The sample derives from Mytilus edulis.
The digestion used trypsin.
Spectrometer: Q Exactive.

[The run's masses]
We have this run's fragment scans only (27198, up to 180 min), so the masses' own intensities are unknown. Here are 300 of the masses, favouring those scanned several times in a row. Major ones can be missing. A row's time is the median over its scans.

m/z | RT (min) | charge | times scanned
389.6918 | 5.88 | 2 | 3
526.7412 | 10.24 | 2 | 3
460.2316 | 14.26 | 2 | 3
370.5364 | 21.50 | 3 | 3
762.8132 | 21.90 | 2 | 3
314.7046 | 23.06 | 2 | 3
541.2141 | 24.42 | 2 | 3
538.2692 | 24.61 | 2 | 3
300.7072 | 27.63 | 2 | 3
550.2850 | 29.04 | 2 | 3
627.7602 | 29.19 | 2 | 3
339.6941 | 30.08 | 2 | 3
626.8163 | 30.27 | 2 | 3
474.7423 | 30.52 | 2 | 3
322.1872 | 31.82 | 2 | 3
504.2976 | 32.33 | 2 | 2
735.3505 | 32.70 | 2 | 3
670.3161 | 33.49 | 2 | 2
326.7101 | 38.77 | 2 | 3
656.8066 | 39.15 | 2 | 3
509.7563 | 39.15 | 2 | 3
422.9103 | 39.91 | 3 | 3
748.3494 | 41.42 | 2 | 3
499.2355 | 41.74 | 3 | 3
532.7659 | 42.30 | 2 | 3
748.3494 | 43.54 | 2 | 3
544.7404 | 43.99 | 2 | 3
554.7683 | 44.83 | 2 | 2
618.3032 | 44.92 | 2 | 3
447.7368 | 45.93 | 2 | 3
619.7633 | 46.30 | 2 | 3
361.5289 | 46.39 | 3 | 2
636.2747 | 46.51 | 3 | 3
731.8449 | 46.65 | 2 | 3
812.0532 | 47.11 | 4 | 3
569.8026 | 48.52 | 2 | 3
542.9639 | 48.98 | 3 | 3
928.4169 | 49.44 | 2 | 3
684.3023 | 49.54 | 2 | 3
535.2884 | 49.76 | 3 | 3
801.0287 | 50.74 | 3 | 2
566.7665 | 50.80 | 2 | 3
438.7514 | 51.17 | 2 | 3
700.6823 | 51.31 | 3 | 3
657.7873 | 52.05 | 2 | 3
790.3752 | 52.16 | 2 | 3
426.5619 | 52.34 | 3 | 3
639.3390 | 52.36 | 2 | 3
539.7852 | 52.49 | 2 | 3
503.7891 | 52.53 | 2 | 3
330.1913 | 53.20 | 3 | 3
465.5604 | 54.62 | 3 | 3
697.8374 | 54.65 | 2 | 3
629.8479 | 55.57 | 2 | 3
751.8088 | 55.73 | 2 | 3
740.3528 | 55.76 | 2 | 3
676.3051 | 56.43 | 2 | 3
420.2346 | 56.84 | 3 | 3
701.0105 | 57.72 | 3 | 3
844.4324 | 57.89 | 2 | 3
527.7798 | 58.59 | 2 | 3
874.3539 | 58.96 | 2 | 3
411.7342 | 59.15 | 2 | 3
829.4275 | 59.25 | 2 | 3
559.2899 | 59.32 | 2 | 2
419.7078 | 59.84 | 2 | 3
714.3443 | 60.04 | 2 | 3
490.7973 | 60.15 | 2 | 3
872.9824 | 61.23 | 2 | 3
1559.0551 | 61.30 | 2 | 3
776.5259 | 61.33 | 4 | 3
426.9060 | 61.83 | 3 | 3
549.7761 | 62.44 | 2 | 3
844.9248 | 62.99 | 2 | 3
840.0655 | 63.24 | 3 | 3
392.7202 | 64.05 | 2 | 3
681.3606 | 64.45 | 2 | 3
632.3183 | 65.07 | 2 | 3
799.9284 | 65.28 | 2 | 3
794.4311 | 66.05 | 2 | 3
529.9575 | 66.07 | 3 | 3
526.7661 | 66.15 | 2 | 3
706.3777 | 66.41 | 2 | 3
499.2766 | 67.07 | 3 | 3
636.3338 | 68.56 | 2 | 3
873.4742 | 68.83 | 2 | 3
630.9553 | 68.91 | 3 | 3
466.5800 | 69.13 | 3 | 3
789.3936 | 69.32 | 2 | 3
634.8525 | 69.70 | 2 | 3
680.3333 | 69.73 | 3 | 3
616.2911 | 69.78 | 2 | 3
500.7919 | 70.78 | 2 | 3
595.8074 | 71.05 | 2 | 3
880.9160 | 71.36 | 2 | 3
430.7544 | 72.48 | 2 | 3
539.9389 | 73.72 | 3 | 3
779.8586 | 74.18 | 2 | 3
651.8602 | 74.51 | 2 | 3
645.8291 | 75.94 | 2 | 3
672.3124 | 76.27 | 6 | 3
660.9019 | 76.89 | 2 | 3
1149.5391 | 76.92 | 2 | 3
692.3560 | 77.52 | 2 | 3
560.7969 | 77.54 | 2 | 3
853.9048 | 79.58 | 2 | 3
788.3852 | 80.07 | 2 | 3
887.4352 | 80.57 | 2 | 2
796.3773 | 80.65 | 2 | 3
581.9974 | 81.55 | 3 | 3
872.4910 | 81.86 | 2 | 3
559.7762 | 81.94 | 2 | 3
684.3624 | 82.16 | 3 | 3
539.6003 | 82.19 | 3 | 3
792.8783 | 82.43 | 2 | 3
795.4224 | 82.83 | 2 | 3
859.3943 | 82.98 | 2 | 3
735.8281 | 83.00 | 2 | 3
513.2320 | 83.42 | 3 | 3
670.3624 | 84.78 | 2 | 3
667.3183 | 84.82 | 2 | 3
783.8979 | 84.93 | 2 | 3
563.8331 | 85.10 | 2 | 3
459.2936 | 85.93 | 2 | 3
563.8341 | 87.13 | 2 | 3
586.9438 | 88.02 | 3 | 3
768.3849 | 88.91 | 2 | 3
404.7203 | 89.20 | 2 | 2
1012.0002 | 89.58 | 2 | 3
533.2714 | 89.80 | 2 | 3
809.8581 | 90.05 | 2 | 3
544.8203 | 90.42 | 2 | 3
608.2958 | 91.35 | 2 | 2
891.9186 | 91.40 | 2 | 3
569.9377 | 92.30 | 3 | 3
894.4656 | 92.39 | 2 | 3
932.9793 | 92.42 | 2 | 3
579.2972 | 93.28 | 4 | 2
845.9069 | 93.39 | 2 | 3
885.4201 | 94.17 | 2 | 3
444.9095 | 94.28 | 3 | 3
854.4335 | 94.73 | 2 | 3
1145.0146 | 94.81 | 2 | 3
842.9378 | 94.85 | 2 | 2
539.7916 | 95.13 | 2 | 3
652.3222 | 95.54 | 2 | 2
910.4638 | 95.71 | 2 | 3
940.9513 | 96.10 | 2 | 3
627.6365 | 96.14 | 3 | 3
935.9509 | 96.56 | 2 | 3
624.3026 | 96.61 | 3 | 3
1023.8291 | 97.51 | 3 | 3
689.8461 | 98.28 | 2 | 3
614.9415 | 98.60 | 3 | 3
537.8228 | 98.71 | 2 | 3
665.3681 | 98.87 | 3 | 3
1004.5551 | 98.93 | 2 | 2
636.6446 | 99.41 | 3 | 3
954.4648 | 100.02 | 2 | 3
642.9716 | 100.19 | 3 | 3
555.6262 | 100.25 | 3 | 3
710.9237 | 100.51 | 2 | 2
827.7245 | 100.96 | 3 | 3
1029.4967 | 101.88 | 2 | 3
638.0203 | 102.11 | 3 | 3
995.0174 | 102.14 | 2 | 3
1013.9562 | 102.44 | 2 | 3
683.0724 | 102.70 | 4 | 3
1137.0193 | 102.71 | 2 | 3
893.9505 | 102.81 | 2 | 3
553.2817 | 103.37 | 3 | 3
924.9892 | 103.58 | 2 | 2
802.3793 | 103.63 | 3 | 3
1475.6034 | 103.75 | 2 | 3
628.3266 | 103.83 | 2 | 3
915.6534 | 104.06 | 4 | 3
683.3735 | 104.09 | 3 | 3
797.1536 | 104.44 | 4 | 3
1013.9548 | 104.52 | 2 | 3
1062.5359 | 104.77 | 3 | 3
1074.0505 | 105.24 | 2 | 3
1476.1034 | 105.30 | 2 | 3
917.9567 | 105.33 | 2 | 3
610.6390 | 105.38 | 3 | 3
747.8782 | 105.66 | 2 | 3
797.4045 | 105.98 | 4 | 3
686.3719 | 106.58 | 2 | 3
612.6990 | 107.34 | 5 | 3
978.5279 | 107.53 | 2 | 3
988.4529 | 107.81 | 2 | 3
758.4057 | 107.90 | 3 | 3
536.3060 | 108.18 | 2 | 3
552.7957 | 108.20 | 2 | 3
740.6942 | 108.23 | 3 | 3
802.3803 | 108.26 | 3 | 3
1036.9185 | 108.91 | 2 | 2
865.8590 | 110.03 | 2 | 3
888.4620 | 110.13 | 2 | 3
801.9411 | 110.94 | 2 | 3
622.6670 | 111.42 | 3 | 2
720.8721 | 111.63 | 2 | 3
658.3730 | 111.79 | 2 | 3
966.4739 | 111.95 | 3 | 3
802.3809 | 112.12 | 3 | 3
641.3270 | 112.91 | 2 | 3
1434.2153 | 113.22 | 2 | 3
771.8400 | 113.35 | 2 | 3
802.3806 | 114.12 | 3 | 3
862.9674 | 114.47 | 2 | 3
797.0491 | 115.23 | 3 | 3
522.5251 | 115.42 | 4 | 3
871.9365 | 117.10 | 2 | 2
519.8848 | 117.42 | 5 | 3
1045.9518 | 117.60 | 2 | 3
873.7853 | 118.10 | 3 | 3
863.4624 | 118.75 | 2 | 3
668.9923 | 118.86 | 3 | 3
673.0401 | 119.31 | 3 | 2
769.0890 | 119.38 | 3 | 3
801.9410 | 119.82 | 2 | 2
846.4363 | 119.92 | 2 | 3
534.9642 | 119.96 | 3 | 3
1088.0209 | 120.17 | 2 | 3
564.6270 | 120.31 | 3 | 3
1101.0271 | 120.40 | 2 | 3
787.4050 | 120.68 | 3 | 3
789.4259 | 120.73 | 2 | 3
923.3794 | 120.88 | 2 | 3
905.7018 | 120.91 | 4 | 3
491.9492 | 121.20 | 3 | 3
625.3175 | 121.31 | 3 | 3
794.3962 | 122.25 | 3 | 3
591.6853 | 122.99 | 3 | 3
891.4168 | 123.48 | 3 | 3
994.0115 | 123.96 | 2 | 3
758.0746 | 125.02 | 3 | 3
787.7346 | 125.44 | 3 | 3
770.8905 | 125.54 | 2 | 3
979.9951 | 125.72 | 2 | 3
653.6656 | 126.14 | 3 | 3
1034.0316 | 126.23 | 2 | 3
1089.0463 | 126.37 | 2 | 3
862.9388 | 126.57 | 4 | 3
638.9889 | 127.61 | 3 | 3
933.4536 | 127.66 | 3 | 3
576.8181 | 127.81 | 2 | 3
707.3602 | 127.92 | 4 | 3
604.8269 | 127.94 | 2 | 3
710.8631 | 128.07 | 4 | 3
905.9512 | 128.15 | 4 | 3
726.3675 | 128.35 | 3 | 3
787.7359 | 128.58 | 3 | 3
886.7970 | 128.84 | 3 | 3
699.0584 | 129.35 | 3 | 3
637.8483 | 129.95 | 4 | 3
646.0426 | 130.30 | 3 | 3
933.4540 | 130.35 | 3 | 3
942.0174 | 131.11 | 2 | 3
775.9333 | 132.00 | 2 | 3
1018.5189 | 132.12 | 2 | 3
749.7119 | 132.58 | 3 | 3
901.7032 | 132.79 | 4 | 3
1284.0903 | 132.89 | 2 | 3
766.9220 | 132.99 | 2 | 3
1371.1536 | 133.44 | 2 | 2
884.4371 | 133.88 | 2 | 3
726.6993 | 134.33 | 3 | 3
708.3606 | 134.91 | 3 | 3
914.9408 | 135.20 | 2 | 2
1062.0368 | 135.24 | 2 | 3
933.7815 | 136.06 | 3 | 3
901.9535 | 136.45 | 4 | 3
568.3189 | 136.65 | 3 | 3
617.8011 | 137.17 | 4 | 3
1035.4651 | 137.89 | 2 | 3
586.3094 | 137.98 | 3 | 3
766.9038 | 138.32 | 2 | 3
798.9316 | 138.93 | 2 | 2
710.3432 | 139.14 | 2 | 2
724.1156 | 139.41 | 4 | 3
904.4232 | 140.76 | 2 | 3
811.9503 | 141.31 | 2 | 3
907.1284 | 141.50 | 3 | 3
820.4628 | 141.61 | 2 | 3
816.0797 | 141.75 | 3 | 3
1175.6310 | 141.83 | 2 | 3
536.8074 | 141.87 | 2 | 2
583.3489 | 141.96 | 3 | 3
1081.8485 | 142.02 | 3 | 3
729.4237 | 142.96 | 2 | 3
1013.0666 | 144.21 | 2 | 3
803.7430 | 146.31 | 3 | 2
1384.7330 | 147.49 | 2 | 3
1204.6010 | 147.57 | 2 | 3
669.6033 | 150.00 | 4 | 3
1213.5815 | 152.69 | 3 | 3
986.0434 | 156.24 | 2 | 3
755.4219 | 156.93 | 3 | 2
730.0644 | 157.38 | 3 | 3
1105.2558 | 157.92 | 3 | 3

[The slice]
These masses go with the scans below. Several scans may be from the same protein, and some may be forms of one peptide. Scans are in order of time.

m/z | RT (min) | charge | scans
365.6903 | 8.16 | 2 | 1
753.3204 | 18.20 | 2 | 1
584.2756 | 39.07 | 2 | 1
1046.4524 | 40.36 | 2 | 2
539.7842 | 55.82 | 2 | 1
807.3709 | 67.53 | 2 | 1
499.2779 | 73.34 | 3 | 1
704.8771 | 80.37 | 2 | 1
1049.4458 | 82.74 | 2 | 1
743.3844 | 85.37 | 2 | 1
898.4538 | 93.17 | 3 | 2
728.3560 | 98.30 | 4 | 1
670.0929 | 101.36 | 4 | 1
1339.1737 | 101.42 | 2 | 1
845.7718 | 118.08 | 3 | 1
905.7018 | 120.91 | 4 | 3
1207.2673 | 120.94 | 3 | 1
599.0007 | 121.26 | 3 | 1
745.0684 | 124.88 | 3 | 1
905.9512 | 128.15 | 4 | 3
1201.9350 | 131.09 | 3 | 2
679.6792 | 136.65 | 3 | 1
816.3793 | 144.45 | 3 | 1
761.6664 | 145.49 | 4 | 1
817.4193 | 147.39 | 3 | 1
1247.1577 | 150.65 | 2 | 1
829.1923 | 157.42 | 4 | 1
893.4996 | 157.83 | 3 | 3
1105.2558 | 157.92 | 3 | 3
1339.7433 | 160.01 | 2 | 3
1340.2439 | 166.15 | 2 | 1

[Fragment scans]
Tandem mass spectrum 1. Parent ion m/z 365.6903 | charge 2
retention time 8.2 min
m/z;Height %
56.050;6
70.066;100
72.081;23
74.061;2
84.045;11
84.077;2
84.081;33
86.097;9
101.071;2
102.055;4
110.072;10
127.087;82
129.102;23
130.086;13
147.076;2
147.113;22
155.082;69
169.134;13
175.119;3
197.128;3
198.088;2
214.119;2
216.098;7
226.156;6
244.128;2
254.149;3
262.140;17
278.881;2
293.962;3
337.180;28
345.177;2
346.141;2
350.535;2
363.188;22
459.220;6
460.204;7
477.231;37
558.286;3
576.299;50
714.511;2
Match: GPVNTDK (confidence 99%)
Marked peaks: 70.07 = Imm-P, 72.08 = Imm-V, 74.06 = Imm-T, 84.08 = Imm-K-NH3, 127.09 = a2, 129.10 = y1-H2O, 130.09 = y1-NH3, 147.11 = y1, 155.08 = b2, 169.13 = PV-CO internal, 197.13 = PV internal, 198.09 = NT-H2O internal, 214.12 = VN internal, 216.10 = NT internal, 226.16 = a3, 244.13 = y2-H2O, 254.15 = b3, 262.14 = y2, 337.18 = y6++, 345.18 = y3-H2O, 363.19 = y3, 459.22 = y4-H2O, 460.20 = y4-NH3, 477.23 = y4, 558.29 = y5-H2O, 576.30 = y5

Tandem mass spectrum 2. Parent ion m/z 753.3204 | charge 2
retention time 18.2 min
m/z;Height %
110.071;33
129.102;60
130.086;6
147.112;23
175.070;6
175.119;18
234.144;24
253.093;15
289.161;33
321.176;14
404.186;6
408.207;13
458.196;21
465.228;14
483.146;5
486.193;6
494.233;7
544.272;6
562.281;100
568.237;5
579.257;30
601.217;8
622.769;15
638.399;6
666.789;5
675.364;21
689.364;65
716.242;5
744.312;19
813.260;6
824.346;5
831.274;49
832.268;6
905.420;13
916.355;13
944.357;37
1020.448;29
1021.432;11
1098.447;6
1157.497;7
Match: SSSSHDDDLPGSSSK (confidence 99%)
Marked peaks: 110.07 = Imm-H, 129.10 = y1-H2O, 130.09 = y1-NH3, 147.11 = y1, 175.07 = b2, 234.14 = y2, 253.09 = HD internal, 321.18 = y3, 408.21 = y4, 458.20 = a5, 465.23 = y5, 483.15 = HDDD internal, 486.19 = b5, 544.27 = y6-H2O, 562.28 = y6, 579.26 = y11++, 601.22 = b6, 622.77 = y12++, 675.36 = y7, 716.24 = b7, 744.31 = precursor-H2O++, 813.26 = b8-H2O, 831.27 = b8, 905.42 = y9, 916.36 = a9, 944.36 = b9, 1020.45 = y10, 1157.50 = y11

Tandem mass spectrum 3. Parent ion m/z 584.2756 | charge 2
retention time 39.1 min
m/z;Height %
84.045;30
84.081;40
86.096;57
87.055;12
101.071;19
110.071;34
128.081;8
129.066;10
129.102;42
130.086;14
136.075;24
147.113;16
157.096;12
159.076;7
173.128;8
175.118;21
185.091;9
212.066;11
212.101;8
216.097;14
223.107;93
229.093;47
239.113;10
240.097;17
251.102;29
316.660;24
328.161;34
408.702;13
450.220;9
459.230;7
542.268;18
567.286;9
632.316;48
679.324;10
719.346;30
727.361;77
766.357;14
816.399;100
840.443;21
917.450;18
Match: SYTPSPQMTR (confidence 99%)
Marked peaks: 84.05 = Imm-Q-NH3, 101.07 = Imm-Q, 136.08 = Imm-Y, 157.10 = PS-CO internal, 175.12 = y1, 185.09 = PS internal, 223.11 = a2, 251.10 = b2, 316.66 = y5++, 408.70 = y7++, 450.22 = y8-H2O++, 459.23 = y8++, 632.32 = y5, 719.35 = y6, 816.40 = y7, 917.45 = y8

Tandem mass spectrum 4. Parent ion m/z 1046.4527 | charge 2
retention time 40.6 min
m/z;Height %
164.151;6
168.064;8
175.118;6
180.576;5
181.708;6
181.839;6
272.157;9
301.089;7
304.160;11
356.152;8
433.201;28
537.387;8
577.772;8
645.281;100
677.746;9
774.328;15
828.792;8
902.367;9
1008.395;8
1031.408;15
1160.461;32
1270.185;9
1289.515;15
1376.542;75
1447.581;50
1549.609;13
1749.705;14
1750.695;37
Match: IGTASNTASEEEQEPDEER (confidence 99%)
Marked peaks: 175.12 = y1, 272.16 = b3, 304.16 = y2, 433.20 = y3, 645.28 = y5, 774.33 = y6, 902.37 = y16-NH3++, 1031.41 = y8, 1160.46 = y9, 1289.52 = y10, 1376.54 = y11, 1447.58 = y12, 1749.71 = y15

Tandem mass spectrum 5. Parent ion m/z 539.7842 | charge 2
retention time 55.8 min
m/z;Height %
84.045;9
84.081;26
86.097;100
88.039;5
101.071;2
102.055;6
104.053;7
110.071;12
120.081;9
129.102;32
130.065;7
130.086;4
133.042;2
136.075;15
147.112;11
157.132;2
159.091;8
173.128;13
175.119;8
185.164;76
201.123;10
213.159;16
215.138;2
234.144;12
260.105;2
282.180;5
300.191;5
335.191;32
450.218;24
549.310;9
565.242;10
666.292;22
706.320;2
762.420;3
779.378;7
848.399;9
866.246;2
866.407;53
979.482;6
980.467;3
Match: VISLTDDTSK (confidence 99%)
Marked peaks: 84.08 = Imm-K-NH3, 86.10 = Imm-L/I, 88.04 = Imm-D, 129.10 = y1-H2O, 130.09 = y1-NH3, 147.11 = y1, 173.13 = IS-CO internal, 185.16 = a2, 201.12 = IS internal, 213.16 = b2, 215.14 = LT internal, 234.14 = y2, 282.18 = b3-H2O, 300.19 = b3, 335.19 = y3, 450.22 = y4, 565.24 = y5, 666.29 = y6, 779.38 = y7, 848.40 = y8-H2O, 866.41 = y8, 979.48 = y9

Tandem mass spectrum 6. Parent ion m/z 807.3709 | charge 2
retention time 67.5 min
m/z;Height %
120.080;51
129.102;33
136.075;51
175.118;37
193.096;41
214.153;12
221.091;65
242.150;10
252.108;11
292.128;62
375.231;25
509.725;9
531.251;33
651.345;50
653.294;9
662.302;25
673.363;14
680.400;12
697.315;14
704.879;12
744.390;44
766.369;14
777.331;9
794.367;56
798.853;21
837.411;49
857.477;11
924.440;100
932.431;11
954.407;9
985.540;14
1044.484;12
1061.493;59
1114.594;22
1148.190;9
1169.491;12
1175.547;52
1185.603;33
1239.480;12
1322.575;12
Match: unknown

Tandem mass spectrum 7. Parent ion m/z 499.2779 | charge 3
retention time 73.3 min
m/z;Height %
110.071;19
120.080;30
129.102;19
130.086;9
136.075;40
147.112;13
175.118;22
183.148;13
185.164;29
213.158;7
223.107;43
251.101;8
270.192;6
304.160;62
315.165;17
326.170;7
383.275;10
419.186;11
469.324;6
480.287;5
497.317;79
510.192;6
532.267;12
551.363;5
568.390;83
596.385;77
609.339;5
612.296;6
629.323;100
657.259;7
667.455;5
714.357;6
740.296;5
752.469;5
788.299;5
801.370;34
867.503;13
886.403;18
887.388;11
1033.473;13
Match: RIINVVGDPIDER (confidence 99%)
Marked peaks: 175.12 = y1, 270.19 = b2, 304.16 = y2, 315.17 = y5++, 326.17 = DPI internal, 383.28 = b3, 419.19 = y3, 469.32 = a4, 480.29 = b4-NH3, 497.32 = b4, 532.27 = y4, 568.39 = a5, 596.39 = b5, 612.30 = y5-NH3, 629.32 = y5, 752.47 = b7, 801.37 = y7, 867.50 = b8

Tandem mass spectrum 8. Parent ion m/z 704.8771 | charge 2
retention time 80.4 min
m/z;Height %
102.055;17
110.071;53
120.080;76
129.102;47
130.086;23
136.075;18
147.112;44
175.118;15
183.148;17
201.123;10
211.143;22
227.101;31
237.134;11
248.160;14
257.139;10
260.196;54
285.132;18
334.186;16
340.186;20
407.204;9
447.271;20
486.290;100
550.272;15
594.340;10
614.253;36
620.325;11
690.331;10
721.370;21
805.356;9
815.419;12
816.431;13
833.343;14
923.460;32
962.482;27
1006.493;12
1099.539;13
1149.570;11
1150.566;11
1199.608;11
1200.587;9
Match: LPVHFVDDPELK (confidence 99%)
Marked peaks: 102.06 = Imm-E, 110.07 = Imm-H, 120.08 = Imm-F, 129.10 = y1-H2O, 130.09 = y1-NH3, 147.11 = y1, 183.15 = a2, 211.14 = b2, 227.10 = PE internal, 237.13 = VH internal, 257.14 = HF-CO internal, 260.20 = y2, 285.13 = HF internal, 334.19 = PVH internal, 340.19 = PEL internal, 447.27 = b4, 486.29 = y4, 550.27 = y9++, 594.34 = b5, 815.42 = y7, 923.46 = b8, 962.48 = y8, 1099.54 = y9

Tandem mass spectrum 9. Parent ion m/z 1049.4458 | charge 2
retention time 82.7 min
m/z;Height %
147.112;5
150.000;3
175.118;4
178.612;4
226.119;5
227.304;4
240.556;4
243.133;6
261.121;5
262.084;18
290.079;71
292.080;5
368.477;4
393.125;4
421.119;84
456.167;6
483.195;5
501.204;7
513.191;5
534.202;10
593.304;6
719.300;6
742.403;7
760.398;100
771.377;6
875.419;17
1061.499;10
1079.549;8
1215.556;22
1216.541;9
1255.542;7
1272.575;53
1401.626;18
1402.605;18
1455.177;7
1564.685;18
Match: C[Carbamidomethyl]EMLYEGPQDDPC[Carbamidomethyl]ATAIK (confidence 99%)
Marked peaks: 147.11 = y1, 226.12 = PQ internal, 262.08 = a2, 290.08 = b2, 393.13 = a3, 421.12 = b3, 456.17 = PQDD internal, 534.20 = b4, 760.40 = y7, 875.42 = y8, 1215.56 = y11, 1272.58 = y12, 1401.63 = y13, 1564.69 = y14

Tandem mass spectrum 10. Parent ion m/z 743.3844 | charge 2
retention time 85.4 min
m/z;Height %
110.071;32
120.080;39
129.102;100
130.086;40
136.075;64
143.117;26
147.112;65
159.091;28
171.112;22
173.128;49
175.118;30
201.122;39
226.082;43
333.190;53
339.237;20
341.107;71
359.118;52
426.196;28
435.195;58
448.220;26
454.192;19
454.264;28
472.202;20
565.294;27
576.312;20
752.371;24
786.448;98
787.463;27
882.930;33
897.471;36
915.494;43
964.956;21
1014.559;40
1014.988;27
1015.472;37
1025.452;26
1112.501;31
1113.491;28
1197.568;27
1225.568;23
Match: ENDLVEPIKDWK (confidence 99%)
Marked peaks: 129.10 = y1-H2O, 130.09 = y1-NH3, 147.11 = y1, 159.09 = Imm-W, 226.08 = b2-H2O, 333.19 = y2, 339.24 = PIK internal, 341.11 = b3-H2O, 359.12 = b3, 448.22 = y3, 454.19 = b4-H2O, 454.26 = PIKD internal, 472.20 = b4, 576.31 = y4, 786.45 = y6, 897.47 = y7-H2O, 915.49 = y7, 1014.56 = y8

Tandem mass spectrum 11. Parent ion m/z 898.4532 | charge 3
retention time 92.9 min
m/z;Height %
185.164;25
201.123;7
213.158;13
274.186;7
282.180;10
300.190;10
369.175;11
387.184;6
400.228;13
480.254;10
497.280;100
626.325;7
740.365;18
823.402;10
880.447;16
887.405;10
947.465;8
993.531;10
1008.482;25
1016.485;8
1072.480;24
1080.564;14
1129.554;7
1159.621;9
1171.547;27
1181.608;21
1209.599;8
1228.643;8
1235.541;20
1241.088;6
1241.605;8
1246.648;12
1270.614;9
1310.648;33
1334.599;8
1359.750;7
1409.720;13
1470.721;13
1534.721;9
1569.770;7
Match: VISLTDDTSKVSLVYGQM[Oxidation]NEPPGAR (confidence 99%)
Marked peaks: 185.16 = a2, 201.12 = IS internal, 213.16 = b2, 282.18 = b3-H2O, 300.19 = b3, 400.23 = y4, 480.25 = y5-NH3, 497.28 = y5, 626.33 = y6, 740.37 = y7, 823.40 = y8-CH4SO, 887.41 = y8, 1008.48 = y10-CH4SO, 1072.48 = y10, 1159.62 = b11, 1171.55 = y11-CH4SO, 1228.64 = b12-H2O, 1235.54 = y11, 1241.09 = y23++, 1246.65 = b12, 1270.61 = y12-CH4SO, 1334.60 = y12, 1359.75 = b13, 1470.72 = y14-CH4SO, 1534.72 = y14

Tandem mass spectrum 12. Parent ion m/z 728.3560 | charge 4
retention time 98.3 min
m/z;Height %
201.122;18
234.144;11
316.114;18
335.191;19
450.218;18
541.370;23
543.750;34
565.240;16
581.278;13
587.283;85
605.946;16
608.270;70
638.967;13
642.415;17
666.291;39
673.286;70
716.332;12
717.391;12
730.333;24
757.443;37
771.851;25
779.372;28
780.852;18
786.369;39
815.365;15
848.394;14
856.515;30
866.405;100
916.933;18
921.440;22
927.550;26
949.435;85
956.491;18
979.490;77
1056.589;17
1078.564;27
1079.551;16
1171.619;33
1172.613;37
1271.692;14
Compared with scan 5, this peptide measures about 1831.84 Da heavier. Recurring here: that scan's y2, y3, y4, y5, y6, y7, y8 and y9.
Match: TREGNDLYHEMITSK[Carbamidomethyl]VISLTDDTSK (confidence 75%)
Marked peaks: 201.12 = IS internal, 234.14 = y2, 335.19 = y3, 450.22 = y4, 543.75 = b9++, 565.24 = y5, 608.27 = b10++, 666.29 = y6, 673.29 = b6, 730.33 = b12++, 771.85 = b13-H2O++, 779.37 = y7, 780.85 = b13++, 786.37 = b7, 815.37 = b14-H2O++, 848.39 = y8-H2O, 866.41 = y8, 916.93 = b15++, 921.44 = a8, 949.44 = b8, 979.49 = y9, 1078.56 = y10

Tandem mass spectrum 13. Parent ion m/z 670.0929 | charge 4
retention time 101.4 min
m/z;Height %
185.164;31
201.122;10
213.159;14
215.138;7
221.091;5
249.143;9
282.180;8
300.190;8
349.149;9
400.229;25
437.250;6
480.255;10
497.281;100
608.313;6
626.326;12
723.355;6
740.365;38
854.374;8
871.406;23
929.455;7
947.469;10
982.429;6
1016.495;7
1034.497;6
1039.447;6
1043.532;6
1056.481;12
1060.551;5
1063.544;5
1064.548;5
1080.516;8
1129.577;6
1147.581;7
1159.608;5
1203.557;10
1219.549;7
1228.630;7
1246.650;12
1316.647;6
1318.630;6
Compared with scan 11, the neutral mass is about 16.00 Da lighter. Shared peaks include scan 11's b2, b3, b11, b12, y4, y5, y6 and y7. Shifted by that mass: that scan's y8 to 871.41, y10 to 1056.48, y11 to 1219.55, y12 to 1318.63.
Match: VISLTDDTSKVSLVYGQMNEPPGAR (confidence 99%)
Marked peaks: 185.16 = a2, 201.12 = IS internal, 213.16 = b2, 215.14 = LT internal, 221.09 = YG internal, 249.14 = y5++, 282.18 = b3-H2O, 300.19 = b3, 349.15 = YGQ internal, 400.23 = y4, 480.26 = y5-NH3, 497.28 = y5, 608.31 = y6-H2O, 626.33 = y6, 740.37 = y7, 854.37 = y8-NH3, 871.41 = y8, 982.43 = y9-NH3, 1016.50 = y19-NH3++, 1039.45 = y10-NH3, 1043.53 = b10-NH3, 1056.48 = y10, 1060.55 = b10, 1159.61 = b11, 1219.55 = y11, 1228.63 = b12-H2O, 1246.65 = b12, 1318.63 = y12

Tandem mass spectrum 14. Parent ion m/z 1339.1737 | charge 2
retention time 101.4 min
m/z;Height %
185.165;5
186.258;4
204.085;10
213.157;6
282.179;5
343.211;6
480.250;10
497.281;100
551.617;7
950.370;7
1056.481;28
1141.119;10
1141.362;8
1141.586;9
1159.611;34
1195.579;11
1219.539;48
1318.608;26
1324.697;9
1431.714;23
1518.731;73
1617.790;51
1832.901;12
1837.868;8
The same neutral mass as scan 13, in a different charge state and at about the same time. Recurring here: scan 13's b2, b11, y5, y10, y11 and y12.
Match: VISLTDDTSKVSLVYGQMNEPPGAR (confidence 90%)
Marked peaks: 185.17 = a2, 213.16 = b2, 282.18 = b3-H2O, 480.25 = y5-NH3, 497.28 = y5, 1056.48 = y10, 1141.59 = b11-H2O, 1159.61 = b11, 1219.54 = y11, 1318.61 = y12, 1431.71 = y13, 1518.73 = y14, 1617.79 = y15, 1832.90 = y17

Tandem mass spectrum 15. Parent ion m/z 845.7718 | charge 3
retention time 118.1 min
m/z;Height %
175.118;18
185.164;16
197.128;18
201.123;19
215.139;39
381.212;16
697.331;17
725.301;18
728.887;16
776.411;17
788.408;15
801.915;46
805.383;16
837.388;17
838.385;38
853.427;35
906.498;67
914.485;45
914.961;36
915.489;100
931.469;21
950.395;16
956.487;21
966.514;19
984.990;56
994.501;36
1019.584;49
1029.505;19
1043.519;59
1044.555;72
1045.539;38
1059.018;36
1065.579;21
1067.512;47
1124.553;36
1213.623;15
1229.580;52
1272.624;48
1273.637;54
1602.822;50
Match: unknown

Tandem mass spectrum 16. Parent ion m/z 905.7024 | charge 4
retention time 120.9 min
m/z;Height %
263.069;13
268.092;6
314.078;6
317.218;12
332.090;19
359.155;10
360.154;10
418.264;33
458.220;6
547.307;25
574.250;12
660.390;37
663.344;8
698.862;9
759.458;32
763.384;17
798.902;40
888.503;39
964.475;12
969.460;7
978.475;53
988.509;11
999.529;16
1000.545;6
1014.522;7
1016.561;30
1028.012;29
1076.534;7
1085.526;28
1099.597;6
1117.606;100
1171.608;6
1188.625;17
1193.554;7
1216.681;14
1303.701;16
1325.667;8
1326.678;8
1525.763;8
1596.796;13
Match: GPVNTDKYLSIHAEAPDFVDM[Oxidation]SVTQEVLETGIK (confidence 99%)
Marked peaks: 263.07 = DM[Oxidation] internal, 317.22 = y3, 359.16 = TQE internal, 360.15 = PDF internal, 418.26 = y4, 458.22 = VTQE internal, 547.31 = y5, 574.25 = PDFVD internal, 660.39 = y6, 663.34 = b12++, 698.86 = b13++, 759.46 = y7, 763.38 = b14++, 798.90 = b15++, 888.50 = y8, 978.48 = b18++, 988.51 = b9, 999.53 = y9-NH3, 1016.56 = y9, 1028.01 = b19++, 1085.53 = b20++, 1099.60 = y10-H2O, 1117.61 = y10, 1188.63 = b11, 1193.55 = b22-H2O++, 1216.68 = y11, 1303.70 = y12, 1525.76 = b14, 1596.80 = b15

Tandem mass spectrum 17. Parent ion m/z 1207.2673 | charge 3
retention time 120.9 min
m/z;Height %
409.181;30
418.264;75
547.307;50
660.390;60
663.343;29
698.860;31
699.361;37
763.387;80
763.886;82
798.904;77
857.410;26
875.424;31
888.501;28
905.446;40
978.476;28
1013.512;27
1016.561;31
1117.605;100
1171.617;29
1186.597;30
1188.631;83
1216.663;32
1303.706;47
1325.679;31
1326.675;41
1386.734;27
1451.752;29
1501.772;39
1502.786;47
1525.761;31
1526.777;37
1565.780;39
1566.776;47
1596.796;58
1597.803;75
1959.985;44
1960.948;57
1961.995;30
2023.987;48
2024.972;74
The same neutral mass as scan 16, in a different charge state and at about the same time. Recurring here: that scan's y4, y5, y6, y8, y9, y10, y11 and y12.
Match: GPVNTDKYLSIHAEAPDFVDM[Oxidation]SVTQEVLETGIK (confidence 99%)
Marked peaks: 409.18 = HAEA internal, 418.26 = y4, 547.31 = y5, 660.39 = y6, 663.34 = b12++, 698.86 = b13++, 699.36 = b13++ M+1, 763.39 = b14++, 763.89 = b14++ M+1, 798.90 = b15++, 857.41 = b8-H2O, 875.42 = b8, 888.50 = y8, 978.48 = b18++, 1016.56 = y9, 1117.61 = y10, 1188.63 = b11, 1216.66 = y11, 1303.71 = y12, 1325.68 = b12, 1326.68 = b12 M+1, 1501.77 = y14-CH4SO, 1502.79 = y14-CH4SO M+1, 1525.76 = b14, 1526.78 = b14 M+1, 1565.78 = y14, 1566.78 = y14 M+1, 1596.80 = b15, 1597.80 = b15 M+1, 1959.99 = y18-CH4SO, 2023.99 = y18

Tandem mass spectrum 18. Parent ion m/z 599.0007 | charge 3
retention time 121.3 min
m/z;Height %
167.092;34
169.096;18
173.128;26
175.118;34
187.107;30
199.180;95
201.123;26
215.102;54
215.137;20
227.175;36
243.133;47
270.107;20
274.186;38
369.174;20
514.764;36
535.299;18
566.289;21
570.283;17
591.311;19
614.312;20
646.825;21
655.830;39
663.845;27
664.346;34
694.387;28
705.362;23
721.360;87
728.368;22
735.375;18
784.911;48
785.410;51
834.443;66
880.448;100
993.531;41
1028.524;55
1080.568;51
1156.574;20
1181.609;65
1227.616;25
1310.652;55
Match: LILEVAQH[Carbamidomethyl]LGENFVR (confidence 90%)
Marked peaks: 175.12 = y1, 199.18 = a2, 215.14 = LE-CO internal, 227.18 = b2, 243.13 = LE internal, 274.19 = y2, 514.76 = y8++, 535.30 = y4, 570.28 = y9-NH3++, 614.31 = y10++, 663.85 = y11++, 664.35 = y11++ M+1, 721.36 = y6, 728.37 = y12++, 784.91 = y13++, 785.41 = y13++ M+1, 834.44 = y7, 1028.52 = y8, 1156.57 = y9, 1227.62 = y10

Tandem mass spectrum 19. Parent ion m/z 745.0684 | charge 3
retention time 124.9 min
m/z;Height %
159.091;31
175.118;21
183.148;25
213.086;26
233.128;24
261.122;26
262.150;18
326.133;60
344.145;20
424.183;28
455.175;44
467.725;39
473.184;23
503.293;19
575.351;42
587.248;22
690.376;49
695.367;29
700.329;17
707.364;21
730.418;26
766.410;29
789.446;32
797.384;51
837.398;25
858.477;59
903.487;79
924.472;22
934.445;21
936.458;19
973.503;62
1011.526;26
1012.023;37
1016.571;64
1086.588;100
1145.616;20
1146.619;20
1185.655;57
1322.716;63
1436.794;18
Match: unidentified

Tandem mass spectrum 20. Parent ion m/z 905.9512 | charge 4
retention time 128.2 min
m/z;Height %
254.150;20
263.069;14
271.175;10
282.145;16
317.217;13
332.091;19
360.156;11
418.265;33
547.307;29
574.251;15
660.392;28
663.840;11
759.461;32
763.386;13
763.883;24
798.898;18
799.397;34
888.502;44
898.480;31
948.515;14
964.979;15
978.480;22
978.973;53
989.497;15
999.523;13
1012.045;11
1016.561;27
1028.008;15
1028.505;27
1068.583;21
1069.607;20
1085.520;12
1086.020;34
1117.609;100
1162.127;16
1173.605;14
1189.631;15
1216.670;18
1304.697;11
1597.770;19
Compared with scan 16, this peptide measures about 1.00 Da heavier. Recurring here: scan 16's y4, y5, y6, y7, y8, y9, y10 and y11. Shifted by that mass, divided by the ion's charge: scan 16's b9 to 989.50, b12++ to 663.84, b14++ to 763.88, b15 to 1597.77, b15++ to 799.40.
Match: GPVN[Deamidated]TDKYLSIHAEAPDFVDM[Oxidation]SVTQEVLETGIK (confidence 90%)
Marked peaks: 254.15 = b3, 263.07 = DM[Oxidation] internal, 317.22 = y3, 360.16 = PDF internal, 418.27 = y4, 547.31 = y5, 574.25 = PDFVD internal, 660.39 = y6, 663.84 = b12++, 759.46 = y7, 763.88 = b14++, 799.40 = b15++, 888.50 = y8, 978.97 = b18++, 989.50 = b9, 999.52 = y9-NH3, 1016.56 = y9, 1028.51 = b19++, 1086.02 = b20++, 1117.61 = y10, 1216.67 = y11, 1597.77 = b15

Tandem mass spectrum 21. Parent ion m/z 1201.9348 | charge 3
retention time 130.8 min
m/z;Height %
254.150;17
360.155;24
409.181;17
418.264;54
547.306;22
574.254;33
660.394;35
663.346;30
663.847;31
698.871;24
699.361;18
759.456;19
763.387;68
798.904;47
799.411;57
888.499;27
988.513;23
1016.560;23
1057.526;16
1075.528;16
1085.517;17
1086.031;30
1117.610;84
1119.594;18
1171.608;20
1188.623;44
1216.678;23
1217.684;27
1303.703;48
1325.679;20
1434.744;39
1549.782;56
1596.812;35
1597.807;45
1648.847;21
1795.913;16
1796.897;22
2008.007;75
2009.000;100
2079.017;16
Relative to scan 17, the neutral mass is about 16.00 Da lighter. Shared peaks include that scan's y4, y5, y6, y8, y9, y10, y11 and y12. Moved by the same mass: that scan's y14 to 1549.78, y18 to 2008.01.
Match: GPVNTDKYLSIHAEAPDFVDMSVTQEVLETGIK (confidence 99%)
Marked peaks: 254.15 = b3, 360.16 = PDF internal, 409.18 = HAEA internal, 418.26 = y4, 547.31 = y5, 574.25 = PDFVD internal, 660.39 = y6, 663.35 = b12++, 663.85 = b12++ M+1, 698.87 = b13++, 759.46 = y7, 763.39 = b14++, 798.90 = b15++, 799.41 = b15++ M+1, 888.50 = y8, 988.51 = b9, 1016.56 = y9, 1057.53 = b10-H2O, 1075.53 = b10, 1085.52 = b20++, 1117.61 = y10, 1171.61 = b11-NH3, 1188.62 = b11, 1216.68 = y11, 1217.68 = y11 M+1, 1303.70 = y12, 1325.68 = b12, 1434.74 = y13, 1549.78 = y14, 1596.81 = b15, 1597.81 = b15 M+1, 1648.85 = y15, 1795.91 = y16, 2008.01 = y18, 2009.00 = y18 M+1, 2079.02 = y19

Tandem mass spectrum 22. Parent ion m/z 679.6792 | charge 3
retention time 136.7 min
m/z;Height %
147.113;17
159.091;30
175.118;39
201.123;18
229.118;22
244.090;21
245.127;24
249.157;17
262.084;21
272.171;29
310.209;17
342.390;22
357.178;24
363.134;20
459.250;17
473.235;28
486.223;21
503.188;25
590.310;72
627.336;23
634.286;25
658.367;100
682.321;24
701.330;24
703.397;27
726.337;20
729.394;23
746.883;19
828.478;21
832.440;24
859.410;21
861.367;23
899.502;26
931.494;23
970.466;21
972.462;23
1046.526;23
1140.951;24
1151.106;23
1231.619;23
Match: NM[Oxidation]TSAIPFLDVEINEISK (confidence 99%)
Marked peaks: 147.11 = y1, 262.08 = b2, 357.18 = EIN internal, 363.13 = b3, 459.25 = y4-NH3, 473.24 = PFLD internal, 503.19 = b5-H2O, 590.31 = y5, 634.29 = b6, 703.40 = y6, 832.44 = y7, 861.37 = b8-NH3, 931.49 = y8, 1046.53 = y9

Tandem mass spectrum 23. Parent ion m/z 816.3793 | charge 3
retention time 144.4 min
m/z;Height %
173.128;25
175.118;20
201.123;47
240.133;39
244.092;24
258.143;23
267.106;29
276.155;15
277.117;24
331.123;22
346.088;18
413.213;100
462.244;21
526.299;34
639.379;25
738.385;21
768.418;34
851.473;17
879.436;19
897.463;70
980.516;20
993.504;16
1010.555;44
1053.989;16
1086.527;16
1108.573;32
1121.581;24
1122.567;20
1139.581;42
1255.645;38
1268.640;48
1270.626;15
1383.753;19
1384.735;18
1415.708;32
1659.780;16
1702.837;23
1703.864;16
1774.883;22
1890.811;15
Match: LSGADLDDDEFEEIEELIHEK at M+1 (confidence 99%)
Marked peaks: 173.13 = a2, 201.12 = b2, 240.13 = b3-H2O, 244.09 = GAD internal, 258.14 = b3, 267.11 = HE internal, 276.16 = y2, 277.12 = EF internal, 331.12 = SGAD internal, 346.09 = DDD internal, 413.21 = y3, 526.30 = y4, 639.38 = y5, 768.42 = y6, 897.46 = y7, 1010.56 = y8, 1121.58 = y9-H2O, 1122.57 = y9-NH3, 1139.58 = y9, 1268.64 = y10, 1415.71 = y11, 1659.78 = y13

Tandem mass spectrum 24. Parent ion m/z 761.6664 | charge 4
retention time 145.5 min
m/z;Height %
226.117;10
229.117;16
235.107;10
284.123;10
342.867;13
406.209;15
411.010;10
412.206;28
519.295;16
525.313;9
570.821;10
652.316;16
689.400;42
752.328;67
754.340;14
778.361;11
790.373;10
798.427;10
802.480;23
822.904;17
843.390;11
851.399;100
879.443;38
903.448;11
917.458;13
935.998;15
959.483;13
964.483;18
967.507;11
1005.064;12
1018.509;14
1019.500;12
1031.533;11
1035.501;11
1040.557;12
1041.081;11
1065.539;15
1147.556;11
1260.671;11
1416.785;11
Match: NASHLDNVLATLDIQQHSLGILGILC[Carbamidomethyl]VK at M+1 (confidence 70%); alternatively NASHLDNVLATLDIQQ[Deamidated]HSLGILGILC[Carbamidomethyl]VK (confidence 10%); alternatively NASHLDNVLATLDIQ[Deamidated]QHSLGILGILC[Carbamidomethyl]VK (confidence 10%)
Marked peaks, assuming the first: 229.12 = LD internal, 406.21 = y3, 519.30 = y4, 689.40 = y6, 752.33 = b7, 802.48 = y7, 851.40 = b8, 964.48 = b9

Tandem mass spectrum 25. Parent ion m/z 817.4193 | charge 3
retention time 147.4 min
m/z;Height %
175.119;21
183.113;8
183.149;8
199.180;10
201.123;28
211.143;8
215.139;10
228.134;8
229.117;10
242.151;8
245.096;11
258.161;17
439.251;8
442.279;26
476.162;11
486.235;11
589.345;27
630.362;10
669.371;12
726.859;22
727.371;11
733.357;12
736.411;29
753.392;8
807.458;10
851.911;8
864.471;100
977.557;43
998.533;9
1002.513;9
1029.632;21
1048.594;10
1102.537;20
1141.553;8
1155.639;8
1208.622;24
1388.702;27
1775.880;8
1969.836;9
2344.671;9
Match: WVEAIQTGLPM[Oxidation]C[Carbamidomethyl]ALGAFFGPLR (confidence 99%)
Marked peaks: 175.12 = y1, 183.15 = LP-CO internal, 201.12 = VE-CO internal, 211.14 = LP internal, 229.12 = VE internal, 242.15 = IQ internal, 245.10 = PM[Oxidation] internal, 258.16 = a2, 442.28 = y4, 476.16 = PM[Oxidation]C[Carbamidomethyl]A internal, 486.24 = b4, 589.35 = y5, 726.86 = y13++, 727.37 = b6, 736.41 = y6, 807.46 = y7, 864.47 = y8, 977.56 = y9, 998.53 = b9, 1048.59 = y10, 1208.62 = y11

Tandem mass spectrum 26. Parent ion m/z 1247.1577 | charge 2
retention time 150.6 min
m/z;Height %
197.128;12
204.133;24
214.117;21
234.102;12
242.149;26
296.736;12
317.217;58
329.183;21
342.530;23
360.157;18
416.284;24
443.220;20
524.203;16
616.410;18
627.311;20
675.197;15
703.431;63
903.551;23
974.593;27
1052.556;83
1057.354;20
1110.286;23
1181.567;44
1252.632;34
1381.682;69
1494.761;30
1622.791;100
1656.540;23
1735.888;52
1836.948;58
Match: MDLALLTLQIEAEPLYQTFQR (confidence 90%)
Marked peaks: 242.15 = LQ internal, 360.16 = b3, 1052.56 = y8, 1252.63 = y10, 1381.68 = y11, 1494.76 = y12, 1622.79 = y13, 1735.89 = y14, 1836.95 = y15

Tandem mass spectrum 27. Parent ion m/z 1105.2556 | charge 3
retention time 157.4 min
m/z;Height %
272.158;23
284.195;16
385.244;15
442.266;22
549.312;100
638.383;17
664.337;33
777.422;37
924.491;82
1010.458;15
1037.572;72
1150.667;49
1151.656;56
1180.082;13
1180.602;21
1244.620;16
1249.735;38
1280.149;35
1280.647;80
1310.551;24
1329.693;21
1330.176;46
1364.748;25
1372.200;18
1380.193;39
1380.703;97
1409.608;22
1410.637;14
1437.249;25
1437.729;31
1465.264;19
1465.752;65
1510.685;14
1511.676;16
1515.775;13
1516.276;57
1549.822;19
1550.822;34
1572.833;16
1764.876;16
Match: VALTGLTVAEYFRDVEGQDVLLFIDNIFR (confidence 99%)
Marked peaks: 272.16 = LTG internal, 284.20 = b3, 385.24 = b4, 442.27 = b5, 549.31 = y4, 638.38 = b7-H2O, 664.34 = y5, 777.42 = y6, 924.49 = y7, 1037.57 = y8, 1150.67 = y9, 1244.62 = y20++, 1249.74 = y10, 1280.15 = y21++, 1280.65 = y21++ M+1, 1329.69 = y22++, 1364.75 = y11, 1380.19 = y23++, 1380.70 = y23++ M+1, 1465.26 = y25++, 1515.78 = y26++, 1549.82 = y13, 1550.82 = y13 M+1

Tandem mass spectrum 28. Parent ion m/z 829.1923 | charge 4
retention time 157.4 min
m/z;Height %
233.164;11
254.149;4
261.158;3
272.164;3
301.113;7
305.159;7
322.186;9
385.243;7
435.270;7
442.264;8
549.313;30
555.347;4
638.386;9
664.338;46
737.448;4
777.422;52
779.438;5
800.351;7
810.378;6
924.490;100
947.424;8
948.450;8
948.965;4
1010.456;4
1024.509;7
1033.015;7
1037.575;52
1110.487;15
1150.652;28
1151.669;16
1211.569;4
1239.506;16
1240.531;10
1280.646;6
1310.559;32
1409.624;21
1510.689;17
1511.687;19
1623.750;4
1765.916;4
The same neutral mass as scan 27, at another charge and at about the same time. Recurring here: that scan's b4, b5, y4, y5, y6, y7, y8 and y9.
Match: VALTGLTVAEYFRDVEGQDVLLFIDNIFR (confidence 90%)
Marked peaks: 233.16 = LF-CO internal, 261.16 = LF internal, 301.11 = GQD internal, 305.16 = y2-NH3, 322.19 = y2, 385.24 = b4, 435.27 = y3, 442.26 = b5, 549.31 = y4, 555.35 = b6, 638.39 = b7-H2O, 664.34 = y5, 737.45 = b8-H2O, 777.42 = y6, 924.49 = y7, 1033.02 = b19++, 1037.58 = y8, 1150.65 = y9

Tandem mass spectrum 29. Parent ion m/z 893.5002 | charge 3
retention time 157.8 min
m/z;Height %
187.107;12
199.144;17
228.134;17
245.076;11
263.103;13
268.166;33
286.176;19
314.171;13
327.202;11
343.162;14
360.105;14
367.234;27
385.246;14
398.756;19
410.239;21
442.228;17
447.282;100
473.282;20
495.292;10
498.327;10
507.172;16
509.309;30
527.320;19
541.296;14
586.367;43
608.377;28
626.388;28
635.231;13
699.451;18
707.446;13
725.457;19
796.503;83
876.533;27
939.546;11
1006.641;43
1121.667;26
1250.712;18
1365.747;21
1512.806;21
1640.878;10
Match: VVSVIGAVVDVQFDEDLPPILNALR (confidence 99%)
Marked peaks: 187.11 = VS internal, 199.14 = b2, 228.13 = VQ internal, 245.08 = DE internal, 263.10 = FD internal, 268.17 = b3-H2O, 286.18 = b3, 314.17 = VVD internal, 327.20 = GAVV internal, 343.16 = DVQ internal, 360.11 = DED internal, 367.23 = b4-H2O, 385.25 = b4, 398.76 = y7++, 442.23 = VDVQ internal, 447.28 = y8++, 473.28 = y4, 498.33 = b5, 507.17 = FDED internal, 509.31 = PILNA internal, 586.37 = y5, 608.38 = b7-H2O, 626.39 = b7, 699.45 = y6, 707.45 = b8-H2O, 725.46 = b8, 796.50 = y7, 876.53 = y8-NH3, 939.55 = b10, 1006.64 = y9, 1121.67 = y10, 1250.71 = y11, 1365.75 = y12, 1512.81 = y13, 1640.88 = y14

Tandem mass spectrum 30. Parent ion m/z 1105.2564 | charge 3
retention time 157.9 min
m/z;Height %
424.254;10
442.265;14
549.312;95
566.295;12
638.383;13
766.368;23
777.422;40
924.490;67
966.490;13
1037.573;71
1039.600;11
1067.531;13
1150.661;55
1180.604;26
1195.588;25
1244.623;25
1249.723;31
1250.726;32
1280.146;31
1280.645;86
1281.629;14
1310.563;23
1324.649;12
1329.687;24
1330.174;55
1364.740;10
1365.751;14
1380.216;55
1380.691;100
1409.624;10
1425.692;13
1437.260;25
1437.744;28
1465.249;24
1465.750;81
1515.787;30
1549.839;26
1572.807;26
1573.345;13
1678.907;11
Same precursor as scan 27. Shared peaks include that scan's y11, y13, y20++, y21++, y22++, y23++, y25++ and y26++.
Match: VALTGLTVAEYFRDVEGQDVLLFIDNIFR (confidence 99%)
Marked peaks: 424.25 = b5-H2O, 442.27 = b5, 549.31 = y4, 638.38 = b7-H2O, 777.42 = y6, 924.49 = y7, 966.49 = b18-H2O++, 1037.57 = y8, 1150.66 = y9, 1244.62 = y20++, 1249.72 = y10, 1250.73 = y10 M+1, 1280.15 = y21++, 1280.65 = y21++ M+1, 1329.69 = y22++, 1364.74 = y11, 1365.75 = y11 M+1, 1380.22 = y23++, 1465.25 = y25++, 1465.75 = y25++ M+1, 1515.79 = y26++, 1549.84 = y13

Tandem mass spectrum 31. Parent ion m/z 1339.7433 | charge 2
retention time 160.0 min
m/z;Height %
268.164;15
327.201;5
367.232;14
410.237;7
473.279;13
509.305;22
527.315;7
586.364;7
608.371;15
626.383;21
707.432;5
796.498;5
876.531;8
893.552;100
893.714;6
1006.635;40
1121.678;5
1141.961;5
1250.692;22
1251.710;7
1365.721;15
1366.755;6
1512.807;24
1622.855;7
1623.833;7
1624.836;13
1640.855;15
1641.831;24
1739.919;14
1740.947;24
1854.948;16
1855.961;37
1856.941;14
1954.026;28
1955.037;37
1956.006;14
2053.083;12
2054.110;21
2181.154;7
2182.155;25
Same neutral mass as scan 29, in a different charge state, but 2 min later. Shared peaks include that scan's y4, y5, y7, y9, y11, y12, y13 and y14.
Match: VVSVIGAVVDVQFDEDLPPILNALR (confidence 99%)
Marked peaks: 268.16 = b3-H2O, 327.20 = GAVV internal, 367.23 = b4-H2O, 473.28 = y4, 509.31 = PILNA internal, 586.36 = y5, 608.37 = b7-H2O, 626.38 = b7, 796.50 = y7, 876.53 = y8-NH3, 893.55 = y8, 1006.64 = y9, 1250.69 = y11, 1365.72 = y12, 1512.81 = y13, 1622.86 = y14-H2O, 1623.83 = y14-NH3, 1624.84 = y14-NH3 M+1, 1640.86 = y14, 1739.92 = y15, 1854.95 = y16, 1954.03 = y17, 1955.04 = y17 M+1, 2053.08 = y18, 2181.15 = y20

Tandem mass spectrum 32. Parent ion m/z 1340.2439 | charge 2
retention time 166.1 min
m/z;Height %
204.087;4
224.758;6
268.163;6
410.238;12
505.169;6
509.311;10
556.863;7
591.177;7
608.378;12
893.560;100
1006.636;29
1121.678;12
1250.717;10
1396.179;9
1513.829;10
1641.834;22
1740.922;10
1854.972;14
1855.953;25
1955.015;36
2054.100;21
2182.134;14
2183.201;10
Relative to scan 29, the neutral mass is about 0.99 Da heavier. The peaks in common include that scan's y9, y10 and y11.
Match: VVSVIGAVVDVQ[Deamidated]FDEDLPPILNALR (confidence 85%)
Marked peaks: 268.16 = b3-H2O, 509.31 = PILNA internal, 608.38 = b7-H2O, 893.56 = y8, 1006.64 = y9, 1121.68 = y10, 1250.72 = y11, 1641.83 = y14, 1740.92 = y15, 1855.95 = y16, 1955.02 = y17, 2054.10 = y18, 2182.13 = y20

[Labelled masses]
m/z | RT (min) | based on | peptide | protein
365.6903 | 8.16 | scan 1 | GPVNTDK | ATP synthase subunit beta (A0A8S3S6H1)
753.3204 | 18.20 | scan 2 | SSSSHDDDLPGSSSK | COP9 signalosome complex subunit 3 (A0A8S3R702)
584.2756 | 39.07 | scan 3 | SYTPSPQMTR | Wiskott-Aldrich syndrome protein family member (A0A8S3VA01)
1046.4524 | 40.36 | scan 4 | IGTASNTASEEEQEPDEER | Ubiquinone biosynthesis protein COQ4 homolog, mitochondrial (A0A8S3R9T7)
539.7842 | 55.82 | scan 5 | VISLTDDTSK | ATP synthase subunit beta (A0A8S3S6H1)
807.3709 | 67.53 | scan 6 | unassigned | -
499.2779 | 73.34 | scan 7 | RIINVVGDPIDER | ATP synthase subunit beta (A0A8S3S6H1)
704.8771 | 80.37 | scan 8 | LPVHFVDDPELK | Ubiquinone biosynthesis protein COQ4 homolog, mitochondrial (A0A8S3R9T7)
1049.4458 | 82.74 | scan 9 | C[Carbamidomethyl]EMLYEGPQDDPC[Carbamidomethyl]ATAIK | EEF2 (A0A8S3SWV3)
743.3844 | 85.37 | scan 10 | ENDLVEPIKDWK | RP-L24 (A0A8S3SKS2)
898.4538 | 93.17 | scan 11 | VISLTDDTSKVSLVYGQM[Oxidation]NEPPGAR | ATP synthase subunit beta (A0A8S3S6H1)
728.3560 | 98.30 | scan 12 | TREGNDLYHEMITSK[Carbamidomethyl]VISLTDDTSK (uncertain) | ATP synthase subunit beta (A0A8S3S6H1), if the peptide is right
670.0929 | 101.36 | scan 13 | VISLTDDTSKVSLVYGQMNEPPGAR | ATP synthase subunit beta (A0A8S3S6H1)
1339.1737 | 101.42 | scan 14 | VISLTDDTSKVSLVYGQMNEPPGAR | ATP synthase subunit beta (A0A8S3S6H1)
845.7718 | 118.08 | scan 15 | unassigned | -
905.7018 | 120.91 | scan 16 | GPVNTDKYLSIHAEAPDFVDM[Oxidation]SVTQEVLETGIK | a variant or close relative of ATP synthase subunit beta (A0A8S3S6H1)
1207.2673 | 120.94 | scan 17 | GPVNTDKYLSIHAEAPDFVDM[Oxidation]SVTQEVLETGIK | a variant or close relative of ATP synthase subunit beta (A0A8S3S6H1)
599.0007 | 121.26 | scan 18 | LILEVAQH[Carbamidomethyl]LGENFVR | ATP synthase subunit beta (A0A8S3S6H1)
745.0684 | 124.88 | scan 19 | unassigned | -
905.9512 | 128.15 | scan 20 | GPVN[Deamidated]TDKYLSIHAEAPDFVDM[Oxidation]SVTQEVLETGIK | a variant or close relative of ATP synthase subunit beta (A0A8S3S6H1)
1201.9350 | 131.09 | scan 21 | GPVNTDKYLSIHAEAPDFVDMSVTQEVLETGIK | a variant or close relative of ATP synthase subunit beta (A0A8S3S6H1)
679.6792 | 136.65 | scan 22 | NM[Oxidation]TSAIPFLDVEINEISK | COP9 signalosome complex subunit 3 (A0A8S3R702)
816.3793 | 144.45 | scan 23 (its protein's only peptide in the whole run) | LSGADLDDDEFEEIEELIHEK at M+1 | VMP1 (A0A8S3RAM0) (rests on one peptide)
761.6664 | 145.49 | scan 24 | NASHLDNVLATLDIQQHSLGILGILC[Carbamidomethyl]VK at M+1 (uncertain) | COP9 signalosome complex subunit 3 (A0A8S3R702)
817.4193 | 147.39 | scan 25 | WVEAIQTGLPM[Oxidation]C[Carbamidomethyl]ALGAFFGPLR | Ubiquinone biosynthesis protein COQ4 homolog, mitochondrial (A0A8S3R9T7)
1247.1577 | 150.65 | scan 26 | MDLALLTLQIEAEPLYQTFQR | EEF2 (A0A8S3SWV3)
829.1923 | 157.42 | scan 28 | VALTGLTVAEYFRDVEGQDVLLFIDNIFR | ATP synthase subunit beta (A0A8S3S6H1)
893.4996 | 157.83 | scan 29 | VVSVIGAVVDVQFDEDLPPILNALR | ATP synthase subunit beta (A0A8S3S6H1)
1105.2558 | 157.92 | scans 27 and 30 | VALTGLTVAEYFRDVEGQDVLLFIDNIFR | ATP synthase subunit beta (A0A8S3S6H1)
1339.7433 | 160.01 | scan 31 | VVSVIGAVVDVQFDEDLPPILNALR | ATP synthase subunit beta (A0A8S3S6H1)
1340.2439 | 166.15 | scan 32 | VVSVIGAVVDVQ[Deamidated]FDEDLPPILNALR | ATP synthase subunit beta (A0A8S3S6H1)

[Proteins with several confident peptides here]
- Scans 1, 5, 7, 11, 13, 14, 16, 17, 18, 20, 21, 27, 28, 29, 30, 31 and 32: 8 peptides of ATP synthase subunit beta (MEDL_31158, A0A8S3S6H1) or of its close relatives. Scan 12 may belong here too.
- Scans 2, 22 and 24: 3 peptides of COP9 signalosome complex subunit 3 (MEDL_18929, A0A8S3R702). These scans cover residues 274-301, 390-407 and 643-657 of its 661 residues.
- Scans 4, 8 and 25: 3 peptides of Ubiquinone biosynthesis protein COQ4 homolog, mitochondrial (MEDL_19381, A0A8S3R9T7). These scans cover residues 29-47, 159-170 and 201-222 of its 279 residues.
- Scans 9 and 26: 2 peptides of EEF2 (MEDL_35982, A0A8S3SWV3). These scans cover residues 141-161 and 331-348 of its 533 residues.